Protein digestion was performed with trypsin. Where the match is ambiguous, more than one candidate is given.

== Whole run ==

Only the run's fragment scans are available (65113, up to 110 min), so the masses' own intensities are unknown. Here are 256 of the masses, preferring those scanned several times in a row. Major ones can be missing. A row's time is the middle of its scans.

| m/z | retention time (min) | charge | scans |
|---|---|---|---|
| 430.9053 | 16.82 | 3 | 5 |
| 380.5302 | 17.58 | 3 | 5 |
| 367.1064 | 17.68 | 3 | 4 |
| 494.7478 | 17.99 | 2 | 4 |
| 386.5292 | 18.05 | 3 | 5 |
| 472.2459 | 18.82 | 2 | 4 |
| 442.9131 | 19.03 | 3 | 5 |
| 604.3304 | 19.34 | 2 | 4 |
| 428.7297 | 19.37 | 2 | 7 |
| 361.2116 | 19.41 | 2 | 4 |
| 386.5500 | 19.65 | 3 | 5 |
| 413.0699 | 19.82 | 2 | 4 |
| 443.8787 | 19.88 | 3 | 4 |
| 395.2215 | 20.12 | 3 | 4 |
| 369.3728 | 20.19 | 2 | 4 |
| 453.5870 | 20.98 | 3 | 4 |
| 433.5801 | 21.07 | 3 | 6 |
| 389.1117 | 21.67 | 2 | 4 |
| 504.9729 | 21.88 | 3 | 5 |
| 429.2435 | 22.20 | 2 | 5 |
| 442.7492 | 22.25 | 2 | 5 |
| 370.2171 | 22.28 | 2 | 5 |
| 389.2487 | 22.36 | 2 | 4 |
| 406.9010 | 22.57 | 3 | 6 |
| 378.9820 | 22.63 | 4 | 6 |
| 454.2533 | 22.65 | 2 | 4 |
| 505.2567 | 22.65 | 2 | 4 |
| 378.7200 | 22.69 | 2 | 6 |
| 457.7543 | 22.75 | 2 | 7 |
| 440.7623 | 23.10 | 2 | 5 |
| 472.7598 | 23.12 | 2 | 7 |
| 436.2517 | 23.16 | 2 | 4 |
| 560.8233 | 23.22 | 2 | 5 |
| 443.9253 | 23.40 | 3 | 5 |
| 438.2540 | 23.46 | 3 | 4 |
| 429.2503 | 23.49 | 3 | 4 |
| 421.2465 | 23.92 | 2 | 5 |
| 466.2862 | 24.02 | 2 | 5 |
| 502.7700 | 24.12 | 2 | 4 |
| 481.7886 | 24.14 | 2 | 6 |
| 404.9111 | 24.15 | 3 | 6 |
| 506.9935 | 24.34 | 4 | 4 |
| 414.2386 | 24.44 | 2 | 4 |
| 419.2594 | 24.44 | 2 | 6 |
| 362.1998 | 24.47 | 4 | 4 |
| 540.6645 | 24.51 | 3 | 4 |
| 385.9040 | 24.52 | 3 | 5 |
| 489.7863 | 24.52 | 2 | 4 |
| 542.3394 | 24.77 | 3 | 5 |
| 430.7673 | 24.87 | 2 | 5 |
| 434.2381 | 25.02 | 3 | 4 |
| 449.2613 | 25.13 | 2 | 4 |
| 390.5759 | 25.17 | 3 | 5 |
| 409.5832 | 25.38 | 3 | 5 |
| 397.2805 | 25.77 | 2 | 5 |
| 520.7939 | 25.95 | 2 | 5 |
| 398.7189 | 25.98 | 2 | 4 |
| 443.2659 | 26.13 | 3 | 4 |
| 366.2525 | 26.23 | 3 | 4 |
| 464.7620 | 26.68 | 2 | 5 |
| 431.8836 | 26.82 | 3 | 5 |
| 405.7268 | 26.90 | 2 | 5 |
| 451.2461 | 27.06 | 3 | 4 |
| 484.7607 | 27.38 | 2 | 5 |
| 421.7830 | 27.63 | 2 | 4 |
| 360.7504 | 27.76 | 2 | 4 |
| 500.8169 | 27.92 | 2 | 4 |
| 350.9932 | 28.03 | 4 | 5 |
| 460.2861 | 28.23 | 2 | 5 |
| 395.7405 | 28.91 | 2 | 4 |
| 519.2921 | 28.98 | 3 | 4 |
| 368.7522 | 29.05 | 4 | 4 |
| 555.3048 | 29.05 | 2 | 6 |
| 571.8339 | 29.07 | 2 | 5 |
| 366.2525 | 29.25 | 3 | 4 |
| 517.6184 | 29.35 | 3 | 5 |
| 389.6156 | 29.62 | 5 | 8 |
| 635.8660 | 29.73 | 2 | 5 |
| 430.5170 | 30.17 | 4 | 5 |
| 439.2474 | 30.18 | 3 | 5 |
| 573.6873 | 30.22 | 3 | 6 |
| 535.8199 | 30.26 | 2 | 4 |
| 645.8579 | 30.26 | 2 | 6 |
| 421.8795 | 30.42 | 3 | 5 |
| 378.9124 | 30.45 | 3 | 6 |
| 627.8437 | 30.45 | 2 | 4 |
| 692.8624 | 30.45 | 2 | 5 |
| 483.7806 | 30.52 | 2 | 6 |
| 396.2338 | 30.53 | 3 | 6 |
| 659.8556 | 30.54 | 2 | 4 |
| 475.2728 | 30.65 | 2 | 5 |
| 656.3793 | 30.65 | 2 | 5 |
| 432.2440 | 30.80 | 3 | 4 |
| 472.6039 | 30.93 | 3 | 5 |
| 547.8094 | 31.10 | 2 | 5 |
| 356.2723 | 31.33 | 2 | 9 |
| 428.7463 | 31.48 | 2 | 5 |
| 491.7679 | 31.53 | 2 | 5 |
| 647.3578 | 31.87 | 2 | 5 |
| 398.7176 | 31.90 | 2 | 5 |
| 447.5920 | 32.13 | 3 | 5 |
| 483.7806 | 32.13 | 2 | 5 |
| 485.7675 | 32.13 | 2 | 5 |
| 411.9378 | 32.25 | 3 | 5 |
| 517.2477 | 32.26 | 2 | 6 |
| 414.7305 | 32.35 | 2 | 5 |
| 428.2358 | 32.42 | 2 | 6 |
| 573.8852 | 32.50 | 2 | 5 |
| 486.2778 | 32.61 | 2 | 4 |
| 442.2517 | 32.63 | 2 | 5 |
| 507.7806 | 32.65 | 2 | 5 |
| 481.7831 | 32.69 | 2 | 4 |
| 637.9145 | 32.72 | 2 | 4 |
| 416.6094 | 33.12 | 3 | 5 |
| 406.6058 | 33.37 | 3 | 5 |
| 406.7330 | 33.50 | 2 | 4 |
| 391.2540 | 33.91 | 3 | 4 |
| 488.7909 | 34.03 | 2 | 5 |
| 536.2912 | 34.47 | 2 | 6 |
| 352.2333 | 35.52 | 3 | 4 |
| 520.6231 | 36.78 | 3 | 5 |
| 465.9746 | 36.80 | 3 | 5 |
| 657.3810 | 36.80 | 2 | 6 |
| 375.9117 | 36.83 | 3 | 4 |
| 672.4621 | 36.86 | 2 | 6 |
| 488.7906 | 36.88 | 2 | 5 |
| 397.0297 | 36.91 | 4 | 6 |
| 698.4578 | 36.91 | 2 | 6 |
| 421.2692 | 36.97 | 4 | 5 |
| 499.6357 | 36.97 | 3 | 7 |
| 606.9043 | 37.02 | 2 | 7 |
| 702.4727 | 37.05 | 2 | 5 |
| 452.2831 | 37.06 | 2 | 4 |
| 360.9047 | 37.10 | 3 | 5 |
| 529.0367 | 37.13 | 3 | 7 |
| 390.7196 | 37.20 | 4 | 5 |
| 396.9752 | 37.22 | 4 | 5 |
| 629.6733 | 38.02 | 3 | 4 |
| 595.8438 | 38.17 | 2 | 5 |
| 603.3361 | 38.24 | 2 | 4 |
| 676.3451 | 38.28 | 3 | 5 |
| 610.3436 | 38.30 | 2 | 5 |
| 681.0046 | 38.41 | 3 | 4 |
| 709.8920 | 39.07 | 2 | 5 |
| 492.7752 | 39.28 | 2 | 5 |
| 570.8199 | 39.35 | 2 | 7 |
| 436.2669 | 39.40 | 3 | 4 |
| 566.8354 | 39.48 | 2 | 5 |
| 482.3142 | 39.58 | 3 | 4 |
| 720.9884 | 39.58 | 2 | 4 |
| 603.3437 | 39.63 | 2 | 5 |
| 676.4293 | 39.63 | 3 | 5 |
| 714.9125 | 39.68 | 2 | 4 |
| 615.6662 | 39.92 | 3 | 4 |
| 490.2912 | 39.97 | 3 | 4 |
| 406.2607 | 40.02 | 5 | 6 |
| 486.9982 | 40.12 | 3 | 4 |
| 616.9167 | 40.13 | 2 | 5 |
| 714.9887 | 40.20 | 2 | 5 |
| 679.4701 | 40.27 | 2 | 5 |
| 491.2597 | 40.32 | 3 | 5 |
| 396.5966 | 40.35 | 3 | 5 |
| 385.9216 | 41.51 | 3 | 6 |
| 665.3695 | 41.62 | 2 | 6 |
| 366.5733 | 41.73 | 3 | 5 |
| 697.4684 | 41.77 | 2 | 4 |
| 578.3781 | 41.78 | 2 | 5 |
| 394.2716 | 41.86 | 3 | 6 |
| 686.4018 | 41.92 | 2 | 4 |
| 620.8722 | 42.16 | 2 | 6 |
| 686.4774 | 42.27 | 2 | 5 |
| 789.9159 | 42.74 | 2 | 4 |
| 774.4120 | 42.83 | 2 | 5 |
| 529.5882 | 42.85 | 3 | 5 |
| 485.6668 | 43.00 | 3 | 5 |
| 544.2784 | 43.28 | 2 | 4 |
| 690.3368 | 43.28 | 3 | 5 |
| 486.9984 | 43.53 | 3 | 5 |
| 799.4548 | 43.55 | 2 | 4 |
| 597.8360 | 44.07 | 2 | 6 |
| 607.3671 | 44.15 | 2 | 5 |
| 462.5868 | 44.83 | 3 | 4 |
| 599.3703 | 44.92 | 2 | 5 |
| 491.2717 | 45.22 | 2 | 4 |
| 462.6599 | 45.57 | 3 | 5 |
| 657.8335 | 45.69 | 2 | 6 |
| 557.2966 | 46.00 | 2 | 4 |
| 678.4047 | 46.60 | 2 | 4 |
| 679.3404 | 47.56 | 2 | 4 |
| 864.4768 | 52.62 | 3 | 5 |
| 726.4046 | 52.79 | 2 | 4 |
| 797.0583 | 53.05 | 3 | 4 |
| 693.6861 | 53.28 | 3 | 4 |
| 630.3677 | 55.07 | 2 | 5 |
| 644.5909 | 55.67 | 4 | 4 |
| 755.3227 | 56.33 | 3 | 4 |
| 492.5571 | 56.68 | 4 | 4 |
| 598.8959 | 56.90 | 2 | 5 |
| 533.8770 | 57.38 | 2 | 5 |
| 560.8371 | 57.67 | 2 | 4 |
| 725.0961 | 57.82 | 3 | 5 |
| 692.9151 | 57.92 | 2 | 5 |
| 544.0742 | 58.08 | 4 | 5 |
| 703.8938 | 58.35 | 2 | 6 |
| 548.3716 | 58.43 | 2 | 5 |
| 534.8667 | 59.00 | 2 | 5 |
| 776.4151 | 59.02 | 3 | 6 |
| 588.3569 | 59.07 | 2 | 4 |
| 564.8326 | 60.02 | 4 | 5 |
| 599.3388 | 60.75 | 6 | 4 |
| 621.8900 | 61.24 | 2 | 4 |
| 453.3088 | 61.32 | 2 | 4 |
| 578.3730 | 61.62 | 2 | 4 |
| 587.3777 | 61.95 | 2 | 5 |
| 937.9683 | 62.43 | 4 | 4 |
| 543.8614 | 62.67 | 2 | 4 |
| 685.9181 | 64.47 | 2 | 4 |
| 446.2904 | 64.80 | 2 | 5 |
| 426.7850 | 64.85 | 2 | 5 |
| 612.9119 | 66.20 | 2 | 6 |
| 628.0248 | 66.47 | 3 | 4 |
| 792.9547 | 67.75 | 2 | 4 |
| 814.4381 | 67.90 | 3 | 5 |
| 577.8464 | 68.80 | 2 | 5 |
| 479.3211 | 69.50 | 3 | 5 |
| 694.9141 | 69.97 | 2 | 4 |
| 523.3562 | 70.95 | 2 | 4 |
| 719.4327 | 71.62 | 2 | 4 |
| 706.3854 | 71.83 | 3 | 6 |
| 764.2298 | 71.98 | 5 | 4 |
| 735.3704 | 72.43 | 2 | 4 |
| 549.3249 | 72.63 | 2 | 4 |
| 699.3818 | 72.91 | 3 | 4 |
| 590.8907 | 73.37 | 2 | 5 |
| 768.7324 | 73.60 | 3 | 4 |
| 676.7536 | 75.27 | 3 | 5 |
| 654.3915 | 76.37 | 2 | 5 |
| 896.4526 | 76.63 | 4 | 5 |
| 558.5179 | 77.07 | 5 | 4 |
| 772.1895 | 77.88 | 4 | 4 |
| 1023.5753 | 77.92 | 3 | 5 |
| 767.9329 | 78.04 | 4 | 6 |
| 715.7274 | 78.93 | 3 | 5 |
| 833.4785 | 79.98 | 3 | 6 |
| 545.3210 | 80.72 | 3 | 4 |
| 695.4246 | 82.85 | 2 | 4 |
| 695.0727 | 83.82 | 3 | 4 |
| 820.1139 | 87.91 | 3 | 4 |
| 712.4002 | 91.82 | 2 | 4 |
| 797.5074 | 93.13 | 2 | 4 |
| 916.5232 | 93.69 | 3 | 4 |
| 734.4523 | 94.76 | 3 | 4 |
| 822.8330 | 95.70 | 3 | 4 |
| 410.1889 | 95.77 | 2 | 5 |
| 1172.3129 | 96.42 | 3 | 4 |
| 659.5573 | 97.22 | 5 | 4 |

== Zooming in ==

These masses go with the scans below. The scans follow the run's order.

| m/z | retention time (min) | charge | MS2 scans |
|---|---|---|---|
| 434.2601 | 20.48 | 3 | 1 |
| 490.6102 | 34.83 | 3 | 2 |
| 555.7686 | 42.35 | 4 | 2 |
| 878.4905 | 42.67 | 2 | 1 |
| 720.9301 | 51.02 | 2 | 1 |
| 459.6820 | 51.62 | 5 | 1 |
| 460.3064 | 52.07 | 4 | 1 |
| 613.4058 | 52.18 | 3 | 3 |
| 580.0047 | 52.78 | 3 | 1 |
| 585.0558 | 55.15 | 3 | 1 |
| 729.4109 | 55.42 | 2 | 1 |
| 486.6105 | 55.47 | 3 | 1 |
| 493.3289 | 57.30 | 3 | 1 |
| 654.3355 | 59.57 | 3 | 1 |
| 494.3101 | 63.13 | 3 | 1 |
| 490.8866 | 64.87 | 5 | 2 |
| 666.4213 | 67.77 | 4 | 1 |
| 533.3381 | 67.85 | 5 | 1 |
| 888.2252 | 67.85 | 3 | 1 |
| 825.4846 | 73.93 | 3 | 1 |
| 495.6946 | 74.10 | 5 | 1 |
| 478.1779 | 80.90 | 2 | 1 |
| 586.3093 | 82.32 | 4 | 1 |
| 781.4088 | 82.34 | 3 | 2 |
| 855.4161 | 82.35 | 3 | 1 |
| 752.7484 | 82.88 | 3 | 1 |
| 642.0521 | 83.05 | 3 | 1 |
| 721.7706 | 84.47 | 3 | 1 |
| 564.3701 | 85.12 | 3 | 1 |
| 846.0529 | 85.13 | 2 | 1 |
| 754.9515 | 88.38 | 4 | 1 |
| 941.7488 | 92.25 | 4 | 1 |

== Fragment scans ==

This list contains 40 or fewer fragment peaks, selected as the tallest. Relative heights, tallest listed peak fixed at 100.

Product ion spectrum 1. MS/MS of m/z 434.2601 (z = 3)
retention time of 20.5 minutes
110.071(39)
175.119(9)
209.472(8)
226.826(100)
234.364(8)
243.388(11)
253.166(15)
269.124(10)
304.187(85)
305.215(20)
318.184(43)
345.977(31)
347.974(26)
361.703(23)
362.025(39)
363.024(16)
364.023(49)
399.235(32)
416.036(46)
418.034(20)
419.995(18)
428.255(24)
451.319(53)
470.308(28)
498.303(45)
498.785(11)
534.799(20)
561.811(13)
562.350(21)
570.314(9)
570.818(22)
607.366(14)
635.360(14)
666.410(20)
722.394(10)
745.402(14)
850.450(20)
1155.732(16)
Suggested sequence: LREVHSQK[TMTpro] (confidence 98%)
Fragment assignments:
451.319: y1+
498.303: b4+
318.184: b5++
110.071: immonium H
399.235: b3+
470.308: a4+
428.255: precursor-H2O+++
361.703: b6++
562.350: y2-NH3+
850.450: b7+
305.215: tag ion
666.410: y3+
253.166: b2-NH3+
635.360: b5+
607.366: a5+
722.394: b6+

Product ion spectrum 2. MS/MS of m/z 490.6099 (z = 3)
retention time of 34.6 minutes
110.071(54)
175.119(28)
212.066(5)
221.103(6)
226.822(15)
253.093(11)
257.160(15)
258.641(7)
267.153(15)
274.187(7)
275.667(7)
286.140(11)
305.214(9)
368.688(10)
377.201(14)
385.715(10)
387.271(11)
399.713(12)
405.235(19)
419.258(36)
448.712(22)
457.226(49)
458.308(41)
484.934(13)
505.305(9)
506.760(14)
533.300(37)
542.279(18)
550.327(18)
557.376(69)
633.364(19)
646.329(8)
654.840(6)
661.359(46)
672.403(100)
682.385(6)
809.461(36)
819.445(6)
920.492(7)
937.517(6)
Suggested sequence: [TMTpro]-NNQHDVAIVR (confidence 99%)
Fragment assignments:
672.403: y6+
557.376: y5+
110.071: immonium H
457.226: b5++
661.359: b3+
458.308: y4+
533.300: b2+
419.258: b1+
809.461: y7+
175.119: y1+
448.712: b5-NH3++
405.235: y7++
633.364: a3+
542.279: b7++
257.160: y2-NH3+
506.760: b6++
484.934: precursor-NH3+++
399.713: b4++
387.271: y3+
253.093: internal HD
286.140: internal DVA
305.214: tag ion
505.305: a2+
274.187: y2+
920.492: y8-NH3+
937.517: y8+

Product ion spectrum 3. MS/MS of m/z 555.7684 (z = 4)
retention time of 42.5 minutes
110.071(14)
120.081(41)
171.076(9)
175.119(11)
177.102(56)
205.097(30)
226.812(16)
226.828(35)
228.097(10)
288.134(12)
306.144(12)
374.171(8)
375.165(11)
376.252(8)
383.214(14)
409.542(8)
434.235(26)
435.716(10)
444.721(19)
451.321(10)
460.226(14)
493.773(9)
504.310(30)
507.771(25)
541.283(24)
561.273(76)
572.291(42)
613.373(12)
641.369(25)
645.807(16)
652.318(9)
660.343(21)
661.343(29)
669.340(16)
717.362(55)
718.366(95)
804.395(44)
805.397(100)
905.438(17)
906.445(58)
Suggested sequence: [TMTpro]-AQHPEFEM[Oxidation]FNQGTHAR (confidence 99%)
Fragment assignments:
572.291: b7++
120.081: immonium F
504.310: b2+
434.235: b5++
641.369: b3+
507.771: b6++
541.283: y5+
645.807: b8++
669.340: y6+
383.214: y3+
110.071: immonium H
613.373: a3+
175.119: y1+
652.318: y6-NH3+
376.252: b1+
374.171: internal PEF

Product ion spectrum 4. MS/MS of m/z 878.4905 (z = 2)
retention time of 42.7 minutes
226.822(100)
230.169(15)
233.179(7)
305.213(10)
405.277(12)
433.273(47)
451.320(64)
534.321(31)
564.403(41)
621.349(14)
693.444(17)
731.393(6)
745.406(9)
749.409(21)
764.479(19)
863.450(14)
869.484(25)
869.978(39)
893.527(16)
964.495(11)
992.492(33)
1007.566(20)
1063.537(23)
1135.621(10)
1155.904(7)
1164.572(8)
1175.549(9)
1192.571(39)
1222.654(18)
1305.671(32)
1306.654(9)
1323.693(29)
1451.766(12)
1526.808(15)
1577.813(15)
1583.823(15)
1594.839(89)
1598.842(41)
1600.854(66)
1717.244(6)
Suggested sequence: [TMTpro]-QTSQNEAELK[TMTpro] (confidence 99%)
Fragment assignments:
451.320: y1+
433.273: b1+
564.403: y2+
869.978: precursor-NH3++
1192.571: b8+
992.492: b6+
1305.671: b9+
534.321: b2+
1323.693: y9+
869.484: precursor-H2O++
1063.537: b7+
749.409: b4+
1007.566: y6+
764.479: y4+
1222.654: y8+
693.444: y3+
893.527: y5+
621.349: b3+
863.450: b5+
405.277: a1+
964.495: a6+
305.213: tag ion
1135.621: y7+
1175.549: b8-NH3+
1164.572: a8+
731.393: b4-H2O+

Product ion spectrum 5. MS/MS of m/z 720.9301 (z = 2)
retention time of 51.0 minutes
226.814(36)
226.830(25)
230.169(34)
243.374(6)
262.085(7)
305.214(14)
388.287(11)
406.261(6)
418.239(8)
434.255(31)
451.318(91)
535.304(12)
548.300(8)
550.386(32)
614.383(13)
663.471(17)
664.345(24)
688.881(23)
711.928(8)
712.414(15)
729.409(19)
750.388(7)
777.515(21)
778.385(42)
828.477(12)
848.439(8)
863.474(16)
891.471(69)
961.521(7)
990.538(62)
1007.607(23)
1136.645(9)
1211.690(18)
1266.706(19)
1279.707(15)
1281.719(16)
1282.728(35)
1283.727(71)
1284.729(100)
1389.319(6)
Suggested sequence: [TMTpro]-ETENLVK[TMTpro] (confidence 99%)
Fragment assignments:
451.318: y1+
891.471: b5+
990.538: b6+
778.385: b4+
550.386: y2+
434.255: b1+
664.345: b3+
1007.607: y6+
777.515: y4+
663.471: y3+
863.474: a5+
712.414: precursor-NH3++
305.214: tag ion
535.304: b2+
711.928: precursor-H2O++
750.388: a4+
406.261: a1+

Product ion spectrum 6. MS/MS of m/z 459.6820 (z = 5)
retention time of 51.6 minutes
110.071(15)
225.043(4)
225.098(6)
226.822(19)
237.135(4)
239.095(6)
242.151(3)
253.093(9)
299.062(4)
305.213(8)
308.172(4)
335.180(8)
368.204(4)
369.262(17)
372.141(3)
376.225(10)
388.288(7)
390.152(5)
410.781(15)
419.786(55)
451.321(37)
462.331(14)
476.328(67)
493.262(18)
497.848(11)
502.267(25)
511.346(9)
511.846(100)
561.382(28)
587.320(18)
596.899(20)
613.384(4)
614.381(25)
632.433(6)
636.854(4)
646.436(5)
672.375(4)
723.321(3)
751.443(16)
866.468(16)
Suggested sequence: [TMTpro]-K[TMTpro]TLAVAVHN[Deamidated]HYK[TMTpro] (confidence 99%)
Fragment assignments:
511.846: b4++
476.328: b3++
419.786: b2++
451.321: y1+
561.382: b5++
502.267: y5++
614.381: y2+
596.899: b6++
587.320: y7++
369.262: b1++
751.443: y3+
866.468: y4+
110.071: immonium H
410.781: b2-H2O++
376.225: y3++
253.093: internal HN[Deamidated]
305.213: tag ion
335.180: y5+++
225.098: internal HN[Deamidated]-CO
390.152: internal HN[Deamidated]H
646.436: b7++
237.135: internal VH
672.375: y9++
636.854: y8++
308.172: internal AVH
368.204: y6+++
242.151: internal AVA

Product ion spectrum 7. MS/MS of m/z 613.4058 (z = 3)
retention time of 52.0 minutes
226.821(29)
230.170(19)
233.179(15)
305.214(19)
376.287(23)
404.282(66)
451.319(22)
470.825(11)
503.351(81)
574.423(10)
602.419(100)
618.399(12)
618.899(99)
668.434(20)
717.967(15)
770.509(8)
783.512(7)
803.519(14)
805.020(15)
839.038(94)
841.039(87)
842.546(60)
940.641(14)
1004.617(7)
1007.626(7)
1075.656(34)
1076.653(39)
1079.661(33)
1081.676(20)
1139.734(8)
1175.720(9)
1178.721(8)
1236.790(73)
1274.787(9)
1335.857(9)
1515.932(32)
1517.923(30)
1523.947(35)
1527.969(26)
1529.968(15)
Suggested sequence: [TMTpro]-VVVPAQGK[TMTpro]K[TMTpro] (confidence 99%)
Fragment assignments:
602.419: b3+
618.899: y6++
503.351: b2+
1236.790: y6+
404.282: b1+
376.287: a1+
451.319: y1+
668.434: y7++
305.214: tag ion
717.967: y8++
940.641: y3+
470.825: y3++
574.423: a3+
1335.857: y7+
1139.734: y5+
770.509: b5+

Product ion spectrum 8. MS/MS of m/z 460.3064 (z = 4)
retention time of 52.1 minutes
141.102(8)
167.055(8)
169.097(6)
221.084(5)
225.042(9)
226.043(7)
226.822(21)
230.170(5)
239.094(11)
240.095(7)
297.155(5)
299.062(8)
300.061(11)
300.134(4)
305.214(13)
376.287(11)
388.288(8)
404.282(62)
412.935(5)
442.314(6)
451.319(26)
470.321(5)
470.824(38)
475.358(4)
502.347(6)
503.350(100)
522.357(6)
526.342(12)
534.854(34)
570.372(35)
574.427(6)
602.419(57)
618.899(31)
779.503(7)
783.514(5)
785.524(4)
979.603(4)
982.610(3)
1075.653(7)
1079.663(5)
Same neutral mass as scan 7, at another charge and at about the same time. The peaks in common include scan 7's b1+, b2+, b3+, y1+, y3++ and y6++.
Suggested sequence: [TMTpro]-VVVPAQGK[TMTpro]K[TMTpro] (confidence 99%)
Fragment assignments:
503.350: b2+
404.282: b1+
602.419: b3+
470.824: y3++
570.372: y5++
534.854: y4++
618.899: y6++
451.319: y1+
305.214: tag ion
526.342: y4-NH3++
376.287: a1+
141.102: internal PA-CO
169.097: internal PA
442.314: y2++
574.427: a3+
297.155: internal PAQ
412.935: y6+++
475.358: a2+

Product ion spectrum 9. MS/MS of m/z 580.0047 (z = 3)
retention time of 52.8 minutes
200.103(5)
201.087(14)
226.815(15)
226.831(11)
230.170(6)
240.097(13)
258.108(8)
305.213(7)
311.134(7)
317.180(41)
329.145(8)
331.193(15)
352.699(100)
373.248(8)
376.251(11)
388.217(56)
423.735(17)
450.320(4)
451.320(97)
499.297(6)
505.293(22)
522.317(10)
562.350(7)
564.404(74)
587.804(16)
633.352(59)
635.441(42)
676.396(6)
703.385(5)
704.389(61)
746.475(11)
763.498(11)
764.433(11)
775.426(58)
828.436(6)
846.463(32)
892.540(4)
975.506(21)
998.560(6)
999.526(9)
Suggested sequence: [TMTpro]-AEQAAAEQALK[TMTpro] (confidence 99%)
Fragment assignments:
451.320: y1+
564.404: y2+
704.389: b4+
633.352: b3+
775.426: b5+
635.441: y3+
846.463: b6+
505.293: b2+
975.506: b7+
201.087: internal AE
240.097: internal EQ-H2O
746.475: y4-NH3+
763.498: y4+
376.251: b1+
329.145: internal EQA
258.108: internal EQ
305.213: tag ion
311.134: internal EQA-H2O
676.396: a4+
200.103: internal QA
892.540: y5+

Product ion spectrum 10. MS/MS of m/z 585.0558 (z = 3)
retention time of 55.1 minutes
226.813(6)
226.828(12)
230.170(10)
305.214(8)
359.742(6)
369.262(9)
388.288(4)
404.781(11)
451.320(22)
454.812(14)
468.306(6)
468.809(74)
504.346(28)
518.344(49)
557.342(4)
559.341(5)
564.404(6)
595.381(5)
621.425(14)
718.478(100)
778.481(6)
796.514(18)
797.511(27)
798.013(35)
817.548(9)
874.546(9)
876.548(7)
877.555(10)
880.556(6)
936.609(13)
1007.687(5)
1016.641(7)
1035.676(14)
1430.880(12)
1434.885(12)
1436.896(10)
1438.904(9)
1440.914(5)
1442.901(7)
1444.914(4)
Suggested sequence: [TMTpro]-K[TMTpro]AQVPGLK[TMTpro] (confidence 99%)
Fragment assignments:
718.478: y4+
468.809: b3++
518.344: b4++
451.320: y1+
621.425: y3+
1035.676: b4+
936.609: b3+
404.781: b2++
369.262: b1++
817.548: y5+
305.214: tag ion
1016.641: y7+
564.404: y2+
359.742: y4++
1007.687: a4+
595.381: b6++

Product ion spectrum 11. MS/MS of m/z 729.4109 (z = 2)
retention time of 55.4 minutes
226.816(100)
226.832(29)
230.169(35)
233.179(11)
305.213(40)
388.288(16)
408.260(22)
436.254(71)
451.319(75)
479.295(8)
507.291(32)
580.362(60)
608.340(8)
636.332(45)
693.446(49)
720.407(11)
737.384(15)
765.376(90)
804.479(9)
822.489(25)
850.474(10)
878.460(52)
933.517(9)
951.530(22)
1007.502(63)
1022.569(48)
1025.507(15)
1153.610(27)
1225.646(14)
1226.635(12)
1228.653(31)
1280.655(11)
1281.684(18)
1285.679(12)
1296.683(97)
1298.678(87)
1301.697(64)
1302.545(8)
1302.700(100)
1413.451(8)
Suggested sequence: [TMTpro]-MAEEIEK[TMTpro] (confidence 99%)
Fragment assignments:
765.376: b4+
451.319: y1+
436.254: b1+
1007.502: b6+
580.362: y2+
878.460: b5+
693.446: y3+
1022.569: y6+
636.332: b3+
305.213: tag ion
507.291: b2+
822.489: y4+
951.530: y5+
408.260: a1+
737.384: a4+
720.407: precursor-H2O++
804.479: y4-H2O+
933.517: y5-H2O+
479.295: a2+
608.340: a3+

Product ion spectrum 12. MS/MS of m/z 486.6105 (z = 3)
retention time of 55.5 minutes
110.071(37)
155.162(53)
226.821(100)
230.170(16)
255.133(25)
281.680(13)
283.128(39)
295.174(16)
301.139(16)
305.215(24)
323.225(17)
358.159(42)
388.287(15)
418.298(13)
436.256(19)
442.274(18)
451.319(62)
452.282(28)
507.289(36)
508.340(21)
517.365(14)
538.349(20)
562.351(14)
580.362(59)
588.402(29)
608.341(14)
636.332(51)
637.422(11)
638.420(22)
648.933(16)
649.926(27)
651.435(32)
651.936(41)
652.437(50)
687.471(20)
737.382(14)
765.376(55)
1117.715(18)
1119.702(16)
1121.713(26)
The same neutral mass as scan 11, at another charge and at about the same time. The peaks in common include that scan's b1+, b2+, b3+, b4+, y1+ and y2+.
Suggested sequence: [TMTpro]-MAEEIEK[TMTpro] (confidence 99%)
Fragment assignments:
451.319: y1+
580.362: y2+
765.376: b4+
636.332: b3+
507.289: b2+
305.215: tag ion
436.256: b1+
562.351: y2-H2O+
608.341: a3+
737.382: a4+
281.680: y2-H2O++

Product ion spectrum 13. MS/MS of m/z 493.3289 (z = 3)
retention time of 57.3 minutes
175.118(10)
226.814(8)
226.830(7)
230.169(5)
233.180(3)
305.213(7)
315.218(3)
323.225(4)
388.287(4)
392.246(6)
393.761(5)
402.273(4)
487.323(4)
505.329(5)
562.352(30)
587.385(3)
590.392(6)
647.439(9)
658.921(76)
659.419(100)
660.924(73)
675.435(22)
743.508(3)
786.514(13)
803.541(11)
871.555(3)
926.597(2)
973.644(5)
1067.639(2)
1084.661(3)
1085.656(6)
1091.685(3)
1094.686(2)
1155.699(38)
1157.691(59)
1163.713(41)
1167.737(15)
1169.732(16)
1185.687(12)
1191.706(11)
Suggested sequence: [TMTpro]-SLGLPVK[TMTpro]R (confidence 80%); [TMTpro]-SLGIPVK[TMTpro]R (confidence 20%)
These differ only by I and L, which have the same mass.
Fragment assignments, taking the likeliest candidate:
562.352: b3+
675.435: b4+
786.514: y4-NH3+
803.541: y4+
175.118: y1+
647.439: a4+
305.213: tag ion
590.392: y2-NH3+
392.246: b1+
973.644: y6+
393.761: y4-NH3++
505.329: b2+
487.323: y6++
402.273: y4++
871.555: b6+

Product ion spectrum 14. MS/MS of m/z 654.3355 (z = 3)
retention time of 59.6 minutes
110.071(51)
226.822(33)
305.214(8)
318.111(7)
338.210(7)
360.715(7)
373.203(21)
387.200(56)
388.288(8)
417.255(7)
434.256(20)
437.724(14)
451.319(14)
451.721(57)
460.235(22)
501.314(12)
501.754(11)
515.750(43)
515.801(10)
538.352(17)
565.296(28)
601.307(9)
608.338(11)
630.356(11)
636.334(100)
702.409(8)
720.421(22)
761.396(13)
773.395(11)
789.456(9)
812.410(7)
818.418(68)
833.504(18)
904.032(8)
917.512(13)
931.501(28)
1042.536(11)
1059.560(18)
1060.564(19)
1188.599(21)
Suggested sequence: [TMTpro]-EMAHQ[Deamidated]QIGMEVLNR (confidence 99%)
Fragment assignments:
636.334: b3+
818.418: y7+
451.721: b5++
387.200: b4++
110.071: immonium H
515.750: b6++
931.501: y8+
565.296: b2+
1188.599: y10+
434.256: b1+
1060.564: y9+ isotope
1059.560: y9+
761.396: y6+
501.314: y4+
608.338: a3+
630.356: y5+
1042.536: y9-NH3+
773.395: b4+
305.214: tag ion
318.111: internal GME

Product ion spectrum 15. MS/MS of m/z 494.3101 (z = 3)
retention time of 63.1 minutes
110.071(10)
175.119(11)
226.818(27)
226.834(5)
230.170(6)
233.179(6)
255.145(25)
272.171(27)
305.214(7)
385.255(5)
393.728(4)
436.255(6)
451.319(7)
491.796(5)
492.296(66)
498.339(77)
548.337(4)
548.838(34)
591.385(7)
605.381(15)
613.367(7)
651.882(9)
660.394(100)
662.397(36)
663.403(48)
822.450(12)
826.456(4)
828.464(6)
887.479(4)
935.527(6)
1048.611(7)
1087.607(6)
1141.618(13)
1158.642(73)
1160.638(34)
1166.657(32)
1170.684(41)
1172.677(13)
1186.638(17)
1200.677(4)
Suggested sequence: [TMTpro]-MK[TMTpro]DLIPR (confidence 95%)
Fragment assignments:
498.339: y4+
492.296: b3++
548.838: b4++
272.171: y2+
255.145: y2-NH3+
605.381: b5++
175.119: y1+
613.367: y5+
305.214: tag ion
436.255: b1+
385.255: y3+

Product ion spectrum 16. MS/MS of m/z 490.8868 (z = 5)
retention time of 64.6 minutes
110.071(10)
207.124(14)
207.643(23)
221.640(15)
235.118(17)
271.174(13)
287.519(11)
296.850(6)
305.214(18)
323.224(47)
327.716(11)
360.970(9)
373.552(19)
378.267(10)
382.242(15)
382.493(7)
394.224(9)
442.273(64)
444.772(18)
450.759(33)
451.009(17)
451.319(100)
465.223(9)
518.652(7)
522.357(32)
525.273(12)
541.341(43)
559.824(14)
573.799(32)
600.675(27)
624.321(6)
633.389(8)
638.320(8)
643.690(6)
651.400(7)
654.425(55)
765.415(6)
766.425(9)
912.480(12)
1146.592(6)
Suggested sequence: unidentified

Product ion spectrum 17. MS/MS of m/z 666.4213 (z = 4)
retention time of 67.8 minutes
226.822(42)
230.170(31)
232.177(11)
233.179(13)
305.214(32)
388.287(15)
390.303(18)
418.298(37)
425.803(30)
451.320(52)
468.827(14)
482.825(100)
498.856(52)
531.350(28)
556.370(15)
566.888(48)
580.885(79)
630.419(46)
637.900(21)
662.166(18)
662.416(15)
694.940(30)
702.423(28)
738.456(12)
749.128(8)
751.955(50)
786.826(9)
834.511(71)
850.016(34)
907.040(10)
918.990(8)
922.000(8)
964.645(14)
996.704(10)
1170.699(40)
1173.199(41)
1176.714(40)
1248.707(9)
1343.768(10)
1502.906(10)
Suggested sequence: [TMTpro]-IK[TMTpro]NPVVEYDLK[TMTpro]K[TMTpro] (confidence 99%)
Fragment assignments:
482.825: b3++
580.885: b5++
451.320: y1+
498.856: y3++
751.955: y7++
630.419: b6++
418.298: b1+
850.016: y9++
305.214: tag ion
694.940: b7++
425.803: b2++
531.350: b4++
702.423: y6++
637.900: y5++
662.166: precursor-NH3++++
390.303: a1+
662.416: precursor-NH3++++ isotope
556.370: y4++
964.645: b3+
1502.906: y7+
907.040: y10++
996.704: y3+
749.128: y11+++

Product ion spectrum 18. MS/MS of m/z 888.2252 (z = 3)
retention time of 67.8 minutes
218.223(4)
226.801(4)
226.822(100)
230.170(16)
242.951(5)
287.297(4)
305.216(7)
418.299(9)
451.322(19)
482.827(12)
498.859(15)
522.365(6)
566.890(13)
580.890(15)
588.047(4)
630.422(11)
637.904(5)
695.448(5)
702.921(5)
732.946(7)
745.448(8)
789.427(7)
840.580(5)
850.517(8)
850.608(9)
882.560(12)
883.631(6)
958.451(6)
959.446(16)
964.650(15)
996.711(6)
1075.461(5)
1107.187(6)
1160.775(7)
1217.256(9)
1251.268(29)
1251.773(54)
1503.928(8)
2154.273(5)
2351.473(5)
Same neutral mass as scan 17, at another charge and at about the same time. The peaks in common include that scan's b3+, b3++, b5++, b6++, y1+, y3+, y3++ and y5++.
Suggested sequence: [TMTpro]-IK[TMTpro]NPVVEYDLK[TMTpro]K[TMTpro] (confidence 99%)
Fragment assignments:
451.322: y1+
964.650: b3+
580.890: b5++
498.859: y3++
482.827: b3++
882.560: precursor-NH3+++
630.422: b6++
850.608: b2+
418.299: b1+
305.216: tag ion
1160.775: b5+
883.631: y2+
996.711: y3+
637.904: y5++

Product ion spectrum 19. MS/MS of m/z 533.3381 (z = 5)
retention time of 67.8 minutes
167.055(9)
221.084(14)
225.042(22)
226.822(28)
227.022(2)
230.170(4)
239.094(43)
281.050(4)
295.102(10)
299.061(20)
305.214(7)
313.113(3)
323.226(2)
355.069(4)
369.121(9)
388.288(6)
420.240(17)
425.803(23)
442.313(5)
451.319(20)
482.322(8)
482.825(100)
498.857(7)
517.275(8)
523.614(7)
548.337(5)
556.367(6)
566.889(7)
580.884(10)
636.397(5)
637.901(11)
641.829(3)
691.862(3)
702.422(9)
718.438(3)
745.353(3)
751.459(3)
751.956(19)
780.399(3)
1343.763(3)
Same neutral mass as scan 18, in a different charge state and at about the same time. Shared peaks include scan 18's b3++, b5++, y1+, y3++ and y5++.
Suggested sequence: [TMTpro]-IK[TMTpro]NPVVEYDLK[TMTpro]K[TMTpro] (confidence 99%)
Fragment assignments:
482.825: b3++
425.803: b2++
451.319: y1+
751.956: y7++
637.901: y5++
580.884: b5++
702.422: y6++
305.214: tag ion
498.857: y3++
556.367: y4++
442.313: y2++

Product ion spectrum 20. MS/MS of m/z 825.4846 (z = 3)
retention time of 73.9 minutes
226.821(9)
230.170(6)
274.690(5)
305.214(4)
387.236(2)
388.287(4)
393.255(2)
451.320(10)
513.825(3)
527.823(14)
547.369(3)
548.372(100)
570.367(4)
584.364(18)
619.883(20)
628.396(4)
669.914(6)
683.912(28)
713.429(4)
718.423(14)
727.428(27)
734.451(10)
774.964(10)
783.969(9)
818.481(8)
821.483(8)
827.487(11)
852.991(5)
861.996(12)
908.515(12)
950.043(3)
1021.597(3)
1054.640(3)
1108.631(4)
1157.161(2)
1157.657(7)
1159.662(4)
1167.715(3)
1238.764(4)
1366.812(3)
Suggested sequence: [TMTpro]-K[TMTpro]TSELAQSLSSWPK[TMTpro] (confidence 99%)
Fragment assignments:
548.372: y2+
683.912: b7++
727.428: b8++
619.883: b6++
584.364: b5++
718.423: b8-H2O++
527.823: b4++
908.515: y5+
861.996: b11-H2O++
827.487: b10++
774.964: b9-H2O++
451.320: y1+
734.451: y3+
783.969: b9++
821.483: y4+
818.481: b10-H2O++
274.690: y2++
1238.764: b6+
1108.631: y7+
305.214: tag ion
1167.715: b5+
1054.640: b4+
1366.812: b7+
1021.597: y6+

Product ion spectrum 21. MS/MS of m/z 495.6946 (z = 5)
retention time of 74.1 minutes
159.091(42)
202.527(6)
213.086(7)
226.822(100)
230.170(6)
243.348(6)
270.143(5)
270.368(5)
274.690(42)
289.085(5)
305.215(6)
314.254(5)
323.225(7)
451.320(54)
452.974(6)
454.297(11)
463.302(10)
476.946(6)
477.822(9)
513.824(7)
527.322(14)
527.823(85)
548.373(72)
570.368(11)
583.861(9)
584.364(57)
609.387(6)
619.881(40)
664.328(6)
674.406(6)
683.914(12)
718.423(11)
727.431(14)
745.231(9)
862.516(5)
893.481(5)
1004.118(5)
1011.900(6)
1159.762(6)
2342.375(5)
The same neutral mass as scan 20, in a different charge state and at about the same time. Recurring here: scan 20's b4++, b5++, b6++, b7++, b8++, y1+, y2+ and y2++.
Suggested sequence: [TMTpro]-K[TMTpro]TSELAQSLSSWPK[TMTpro] (confidence 99%)
Fragment assignments:
527.823: b4++
548.373: y2+
584.364: b5++
451.320: y1+
159.091: immonium W
274.690: y2++
619.881: b6++
727.431: b8++
683.914: b7++
718.423: b8-H2O++
454.297: b3-H2O++
463.302: b3++
305.215: tag ion

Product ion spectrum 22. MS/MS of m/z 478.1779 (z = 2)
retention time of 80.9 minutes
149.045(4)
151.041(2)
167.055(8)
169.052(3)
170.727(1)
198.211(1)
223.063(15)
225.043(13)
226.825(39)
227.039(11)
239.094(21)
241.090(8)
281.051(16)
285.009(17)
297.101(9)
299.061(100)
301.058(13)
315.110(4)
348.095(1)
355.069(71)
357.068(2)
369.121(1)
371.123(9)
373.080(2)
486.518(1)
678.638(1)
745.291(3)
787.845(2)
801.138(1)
Suggested sequence: unassigned

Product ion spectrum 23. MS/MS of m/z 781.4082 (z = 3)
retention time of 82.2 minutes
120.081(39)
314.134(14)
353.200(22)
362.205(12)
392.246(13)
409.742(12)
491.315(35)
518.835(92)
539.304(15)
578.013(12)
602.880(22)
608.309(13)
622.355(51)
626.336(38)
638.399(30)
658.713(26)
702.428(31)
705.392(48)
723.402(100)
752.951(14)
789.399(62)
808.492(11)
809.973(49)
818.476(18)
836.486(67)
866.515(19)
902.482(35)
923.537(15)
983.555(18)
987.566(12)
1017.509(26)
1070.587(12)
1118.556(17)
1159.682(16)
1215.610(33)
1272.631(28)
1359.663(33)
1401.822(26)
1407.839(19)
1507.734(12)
Suggested sequence: [TMTpro]-SVMTLFSGPTDIYSHQVR (confidence 99%)
Fragment assignments:
723.402: b4+
836.486: b5+
789.399: y6+
622.355: b3+
705.392: b4-H2O+
120.081: immonium F
626.336: y5+
491.315: b2+
902.482: y7+
1215.610: y10+
1359.663: y12+
1272.631: y11+
1017.509: y8+
983.555: b6+
818.476: b5-H2O+
1118.556: y9+
539.304: y4+
314.134: internal PTD
392.246: b1+
608.309: y10++
1070.587: b7+
362.205: internal TLF
808.492: a5+

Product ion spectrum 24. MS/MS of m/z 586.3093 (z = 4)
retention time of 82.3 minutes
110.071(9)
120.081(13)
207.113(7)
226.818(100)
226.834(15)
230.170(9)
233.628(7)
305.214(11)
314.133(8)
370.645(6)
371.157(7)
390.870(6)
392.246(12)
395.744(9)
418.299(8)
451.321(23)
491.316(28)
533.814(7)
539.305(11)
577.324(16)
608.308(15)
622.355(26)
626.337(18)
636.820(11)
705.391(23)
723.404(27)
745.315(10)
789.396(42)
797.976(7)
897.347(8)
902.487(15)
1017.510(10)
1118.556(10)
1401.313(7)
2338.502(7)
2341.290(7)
The same neutral mass as scan 23, in a different charge state and at about the same time. Recurring here: scan 23's b4+, y4+, y5+, y6+, y7+, y8+, y9+ and y10++.
Suggested sequence: [TMTpro]-SVMTLFSGPTDIYSHQVR (confidence 99%)
Fragment assignments:
789.396: y6+
491.316: b2+
723.404: b4+
622.355: b3+
705.391: b4-H2O+
626.337: y5+
608.308: y10++
902.487: y7+
120.081: immonium F
392.246: b1+
305.214: tag ion
636.820: y11++
539.305: y4+
1017.510: y8+
1118.556: y9+
110.071: immonium H
314.133: internal PTD
371.157: internal GPTD

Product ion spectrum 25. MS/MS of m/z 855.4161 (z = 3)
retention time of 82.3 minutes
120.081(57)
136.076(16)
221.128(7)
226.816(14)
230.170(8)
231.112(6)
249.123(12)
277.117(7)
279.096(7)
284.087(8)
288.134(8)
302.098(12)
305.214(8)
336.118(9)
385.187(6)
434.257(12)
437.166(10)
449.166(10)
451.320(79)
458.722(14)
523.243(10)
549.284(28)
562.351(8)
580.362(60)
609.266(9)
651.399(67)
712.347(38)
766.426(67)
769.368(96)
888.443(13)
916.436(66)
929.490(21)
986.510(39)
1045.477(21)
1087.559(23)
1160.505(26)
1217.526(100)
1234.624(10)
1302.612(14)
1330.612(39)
Suggested sequence: [TMTpro]-EDYGFEDGLFTGYDAEK[TMTpro] (confidence 99%)
Fragment assignments:
1217.526: b8+
769.368: b4+
451.320: y1+
766.426: y4+
651.399: y3+
916.436: b5+
580.362: y2+
120.081: immonium F
1330.612: b9+
986.510: y6+
712.347: b3+
549.284: b2+
1160.505: b7+
1087.559: y7+
1045.477: b6+
929.490: y5+
136.076: immonium Y
1302.612: a9+
888.443: a5+
434.257: b1+
249.123: internal FT
302.098: internal EDG
437.166: internal TGYD
449.166: internal GFED
1234.624: y8+
336.118: internal DYG
284.087: internal EDG-H2O
305.214: tag ion
562.351: y2-H2O+
279.096: internal DY
277.117: internal FE
221.128: internal FT-CO
231.112: internal FT-H2O

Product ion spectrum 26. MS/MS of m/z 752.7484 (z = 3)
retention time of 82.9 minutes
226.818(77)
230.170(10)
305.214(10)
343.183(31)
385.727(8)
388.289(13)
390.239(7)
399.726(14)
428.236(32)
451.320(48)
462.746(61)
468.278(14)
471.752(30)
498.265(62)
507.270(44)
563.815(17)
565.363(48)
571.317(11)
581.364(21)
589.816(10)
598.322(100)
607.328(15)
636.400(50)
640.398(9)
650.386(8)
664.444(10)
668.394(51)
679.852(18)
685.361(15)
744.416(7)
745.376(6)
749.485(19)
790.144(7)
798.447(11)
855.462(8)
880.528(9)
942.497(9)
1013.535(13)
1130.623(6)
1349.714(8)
Suggested sequence: [TMTpro]-HENLGSALSYMLANK[TMTpro] (confidence 99%)
Fragment assignments:
598.322: b9-H2O++
498.265: b7-H2O++
462.746: b6-H2O++
636.400: y3+
565.363: y2+
451.320: y1+
507.270: b7++
428.236: b5++
343.183: b3++
471.752: b6++
749.485: y4+
679.852: b10-H2O++
563.815: b8++
607.328: b9++
685.361: b3+
399.726: b4++
1013.535: b7+
798.447: b4+
571.317: b2+
305.214: tag ion
880.528: y5+
942.497: b6+
855.462: b5+
1130.623: y7+
745.376: b11-H2O++

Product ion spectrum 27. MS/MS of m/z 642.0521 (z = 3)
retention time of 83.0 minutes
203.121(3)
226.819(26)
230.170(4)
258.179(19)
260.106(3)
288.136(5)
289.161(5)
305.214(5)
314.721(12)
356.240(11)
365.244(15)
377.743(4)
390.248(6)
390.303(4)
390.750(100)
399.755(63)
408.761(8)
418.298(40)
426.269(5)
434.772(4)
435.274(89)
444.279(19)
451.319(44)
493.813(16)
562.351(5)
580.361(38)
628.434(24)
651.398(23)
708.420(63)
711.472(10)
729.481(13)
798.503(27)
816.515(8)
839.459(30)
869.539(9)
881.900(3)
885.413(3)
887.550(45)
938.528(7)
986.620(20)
Suggested sequence: [TMTpro]-LPLTSAVVMGAEK[TMTpro] (confidence 99%)
Fragment assignments:
708.420: y4+
887.550: b6+
451.319: y1+
418.298: b1+
580.361: y2+
839.459: y5+
798.503: b5-H2O+
628.434: b3+
651.398: y3+
986.620: b7+
729.481: b4+
711.472: b4-H2O+
869.539: b6-H2O+
816.515: b5+
938.528: y6+
288.136: internal VMG
305.214: tag ion
562.351: y2-H2O+
390.303: a1+
260.106: internal MGA

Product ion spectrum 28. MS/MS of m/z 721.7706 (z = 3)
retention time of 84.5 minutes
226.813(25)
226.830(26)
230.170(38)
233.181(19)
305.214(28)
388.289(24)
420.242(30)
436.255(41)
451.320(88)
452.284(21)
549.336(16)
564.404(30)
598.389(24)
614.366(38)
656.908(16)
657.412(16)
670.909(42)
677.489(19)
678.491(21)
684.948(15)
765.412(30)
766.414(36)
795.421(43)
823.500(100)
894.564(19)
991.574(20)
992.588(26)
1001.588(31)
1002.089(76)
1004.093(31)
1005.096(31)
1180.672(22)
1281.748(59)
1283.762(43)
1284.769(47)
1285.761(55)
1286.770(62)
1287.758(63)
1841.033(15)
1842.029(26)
Suggested sequence: [TMTpro]-DLFDK[TMTpro]LPQFK[TMTpro] (confidence 99%)
Fragment assignments:
823.500: y4+
451.320: y1+
795.421: b4+
670.909: b6++
614.366: b5++
420.242: b1+
305.214: tag ion
598.389: y2+
684.948: y6++

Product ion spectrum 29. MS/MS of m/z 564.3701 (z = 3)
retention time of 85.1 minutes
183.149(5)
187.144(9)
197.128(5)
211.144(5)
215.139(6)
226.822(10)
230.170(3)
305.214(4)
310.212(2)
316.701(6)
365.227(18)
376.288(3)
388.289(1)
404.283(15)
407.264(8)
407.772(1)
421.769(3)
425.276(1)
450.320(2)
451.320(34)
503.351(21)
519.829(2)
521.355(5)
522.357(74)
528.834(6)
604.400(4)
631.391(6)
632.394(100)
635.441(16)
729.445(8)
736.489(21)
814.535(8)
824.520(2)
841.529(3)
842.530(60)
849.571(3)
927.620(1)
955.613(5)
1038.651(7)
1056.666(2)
Suggested sequence: [TMTpro]-VVEPLITLAK[TMTpro] (confidence 99%)
Fragment assignments:
632.394: b3+
522.357: y2+
842.530: b5+
451.320: y1+
503.351: b2+
736.489: y4+
635.441: y3+
404.283: b1+
187.144: internal IT-CO
729.445: b4+
814.535: a5+
1038.651: b7-H2O+
215.139: internal IT
211.144: internal PL
183.149: internal PL-CO
955.613: b6+
197.128: internal IT-H2O
521.355: y7-H2O++
604.400: a3+
305.214: tag ion
376.288: a1+
849.571: y5+
824.520: b5-H2O+
1056.666: b7+
425.276: internal PLIT
927.620: a6+

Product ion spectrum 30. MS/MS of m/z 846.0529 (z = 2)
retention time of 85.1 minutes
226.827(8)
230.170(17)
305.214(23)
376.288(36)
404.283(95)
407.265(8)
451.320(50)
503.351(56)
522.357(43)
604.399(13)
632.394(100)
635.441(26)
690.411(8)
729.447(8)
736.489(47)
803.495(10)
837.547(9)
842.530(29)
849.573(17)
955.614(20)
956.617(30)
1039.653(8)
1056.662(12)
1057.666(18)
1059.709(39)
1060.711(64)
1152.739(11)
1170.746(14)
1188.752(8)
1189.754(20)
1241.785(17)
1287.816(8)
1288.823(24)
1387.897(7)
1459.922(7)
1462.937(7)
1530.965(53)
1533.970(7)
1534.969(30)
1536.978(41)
The same neutral mass as scan 29, in a different charge state and at about the same time. The peaks in common include that scan's b5+, b6+, b7+, y1+, y2+, y3+, y4+ and y5+.
Suggested sequence: [TMTpro]-VVEPLITLAK[TMTpro] (confidence 99%)
Fragment assignments:
632.394: b3+
404.283: b1+
503.351: b2+
451.320: y1+
736.489: y4+
522.357: y2+
1059.709: y7+
376.288: a1+
842.530: b5+
635.441: y3+
305.214: tag ion
955.614: b6+
849.573: y5+
1170.746: y8-H2O+
604.399: a3+
1056.662: b7+
1188.752: y8+
1287.816: y9+
729.447: b4+

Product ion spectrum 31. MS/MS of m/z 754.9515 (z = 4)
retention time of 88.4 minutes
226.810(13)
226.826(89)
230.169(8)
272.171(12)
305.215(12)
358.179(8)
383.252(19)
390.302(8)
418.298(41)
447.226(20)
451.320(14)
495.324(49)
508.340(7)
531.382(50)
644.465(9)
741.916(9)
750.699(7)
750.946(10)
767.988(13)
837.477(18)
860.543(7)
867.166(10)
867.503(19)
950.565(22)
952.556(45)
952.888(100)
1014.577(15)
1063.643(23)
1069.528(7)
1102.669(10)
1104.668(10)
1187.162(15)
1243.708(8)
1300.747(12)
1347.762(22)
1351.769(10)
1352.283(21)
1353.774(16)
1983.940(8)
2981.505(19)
Suggested sequence: [TMTpro]-IIISELEK[TMTpro]YSQDLATK[TMTpro]PR (confidence 99%)
Fragment assignments:
531.382: b2+
495.324: y6++
418.298: b1+
867.503: y17+++ isotope
1187.162: y15++
1014.577: b12++
767.988: b8++
272.171: y2+
305.215: tag ion
867.166: y17+++
750.946: precursor-NH3++++ isotope
1104.668: y7+
1102.669: b7+
644.465: b3+
741.916: y10++
1243.708: y16++
390.302: a1+
750.699: precursor-NH3++++
860.543: b5+

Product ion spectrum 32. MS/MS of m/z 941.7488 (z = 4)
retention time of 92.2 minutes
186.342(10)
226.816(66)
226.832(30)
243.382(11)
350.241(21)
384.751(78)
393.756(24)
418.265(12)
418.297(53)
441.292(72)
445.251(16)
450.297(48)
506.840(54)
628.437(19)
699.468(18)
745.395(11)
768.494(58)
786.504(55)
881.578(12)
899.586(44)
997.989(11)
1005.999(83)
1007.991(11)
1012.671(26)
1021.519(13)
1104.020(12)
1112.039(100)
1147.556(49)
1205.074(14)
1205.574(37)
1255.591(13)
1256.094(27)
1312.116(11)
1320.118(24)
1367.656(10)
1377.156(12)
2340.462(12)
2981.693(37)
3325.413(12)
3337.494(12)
Suggested sequence: [TMTpro]-LPLASLLLETDAPDMPLNGFQGQPNRPEQAAR (confidence 90%)
Fragment assignments:
1112.039: y20++
1005.999: y18++
768.494: b5-H2O+
786.504: b5+
418.297: b1+
1147.556: y21++
899.586: b6+
1205.574: y22++ isotope
1256.094: y23++ isotope
1012.671: b7+
1320.118: y24++
628.437: b3+
699.468: b4+
445.251: y4+
1205.074: y22++
1255.591: y23++
1021.519: y9-NH3+
881.578: b6-H2O+
1367.656: y25-H2O++

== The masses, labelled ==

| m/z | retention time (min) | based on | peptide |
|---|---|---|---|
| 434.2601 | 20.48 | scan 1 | LREVHSQK[TMTpro] |
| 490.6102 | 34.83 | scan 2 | [TMTpro]-NNQHDVAIVR |
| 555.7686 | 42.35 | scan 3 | [TMTpro]-AQHPEFEM[Oxidation]FNQGTHAR |
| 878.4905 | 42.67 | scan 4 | [TMTpro]-QTSQNEAELK[TMTpro] |
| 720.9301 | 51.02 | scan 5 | [TMTpro]-ETENLVK[TMTpro] |
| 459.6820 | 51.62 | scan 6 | [TMTpro]-K[TMTpro]TLAVAVHN[Deamidated]HYK[TMTpro] |
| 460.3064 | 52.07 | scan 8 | [TMTpro]-VVVPAQGK[TMTpro]K[TMTpro] |
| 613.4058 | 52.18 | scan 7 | [TMTpro]-VVVPAQGK[TMTpro]K[TMTpro] |
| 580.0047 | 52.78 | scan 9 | [TMTpro]-AEQAAAEQALK[TMTpro] |
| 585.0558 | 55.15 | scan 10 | [TMTpro]-K[TMTpro]AQVPGLK[TMTpro] |
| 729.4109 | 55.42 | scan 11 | [TMTpro]-MAEEIEK[TMTpro] |
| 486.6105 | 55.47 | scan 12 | [TMTpro]-MAEEIEK[TMTpro] |
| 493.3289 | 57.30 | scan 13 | [TMTpro]-SLGLPVK[TMTpro]R (I or L uncertain) |
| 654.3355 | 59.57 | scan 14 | [TMTpro]-EMAHQ[Deamidated]QIGMEVLNR |
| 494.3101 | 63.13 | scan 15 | [TMTpro]-MK[TMTpro]DLIPR |
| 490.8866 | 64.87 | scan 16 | unknown |
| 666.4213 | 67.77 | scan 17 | [TMTpro]-IK[TMTpro]NPVVEYDLK[TMTpro]K[TMTpro] |
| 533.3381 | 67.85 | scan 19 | [TMTpro]-IK[TMTpro]NPVVEYDLK[TMTpro]K[TMTpro] |
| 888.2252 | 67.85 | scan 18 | [TMTpro]-IK[TMTpro]NPVVEYDLK[TMTpro]K[TMTpro] |
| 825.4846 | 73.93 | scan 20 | [TMTpro]-K[TMTpro]TSELAQSLSSWPK[TMTpro] |
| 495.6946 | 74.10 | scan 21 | [TMTpro]-K[TMTpro]TSELAQSLSSWPK[TMTpro] |
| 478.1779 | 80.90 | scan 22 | unknown |
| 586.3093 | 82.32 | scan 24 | [TMTpro]-SVMTLFSGPTDIYSHQVR |
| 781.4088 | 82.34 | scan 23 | [TMTpro]-SVMTLFSGPTDIYSHQVR |
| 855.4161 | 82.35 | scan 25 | [TMTpro]-EDYGFEDGLFTGYDAEK[TMTpro] |
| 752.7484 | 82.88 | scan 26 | [TMTpro]-HENLGSALSYMLANK[TMTpro] |
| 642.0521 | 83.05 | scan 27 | [TMTpro]-LPLTSAVVMGAEK[TMTpro] |
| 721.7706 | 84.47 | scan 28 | [TMTpro]-DLFDK[TMTpro]LPQFK[TMTpro] |
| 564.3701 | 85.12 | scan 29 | [TMTpro]-VVEPLITLAK[TMTpro] |
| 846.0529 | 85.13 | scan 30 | [TMTpro]-VVEPLITLAK[TMTpro] |
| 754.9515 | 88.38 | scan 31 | [TMTpro]-IIISELEK[TMTpro]YSQDLATK[TMTpro]PR |
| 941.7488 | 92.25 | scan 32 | [TMTpro]-LPLASLLLETDAPDMPLNGFQGQPNRPEQAAR |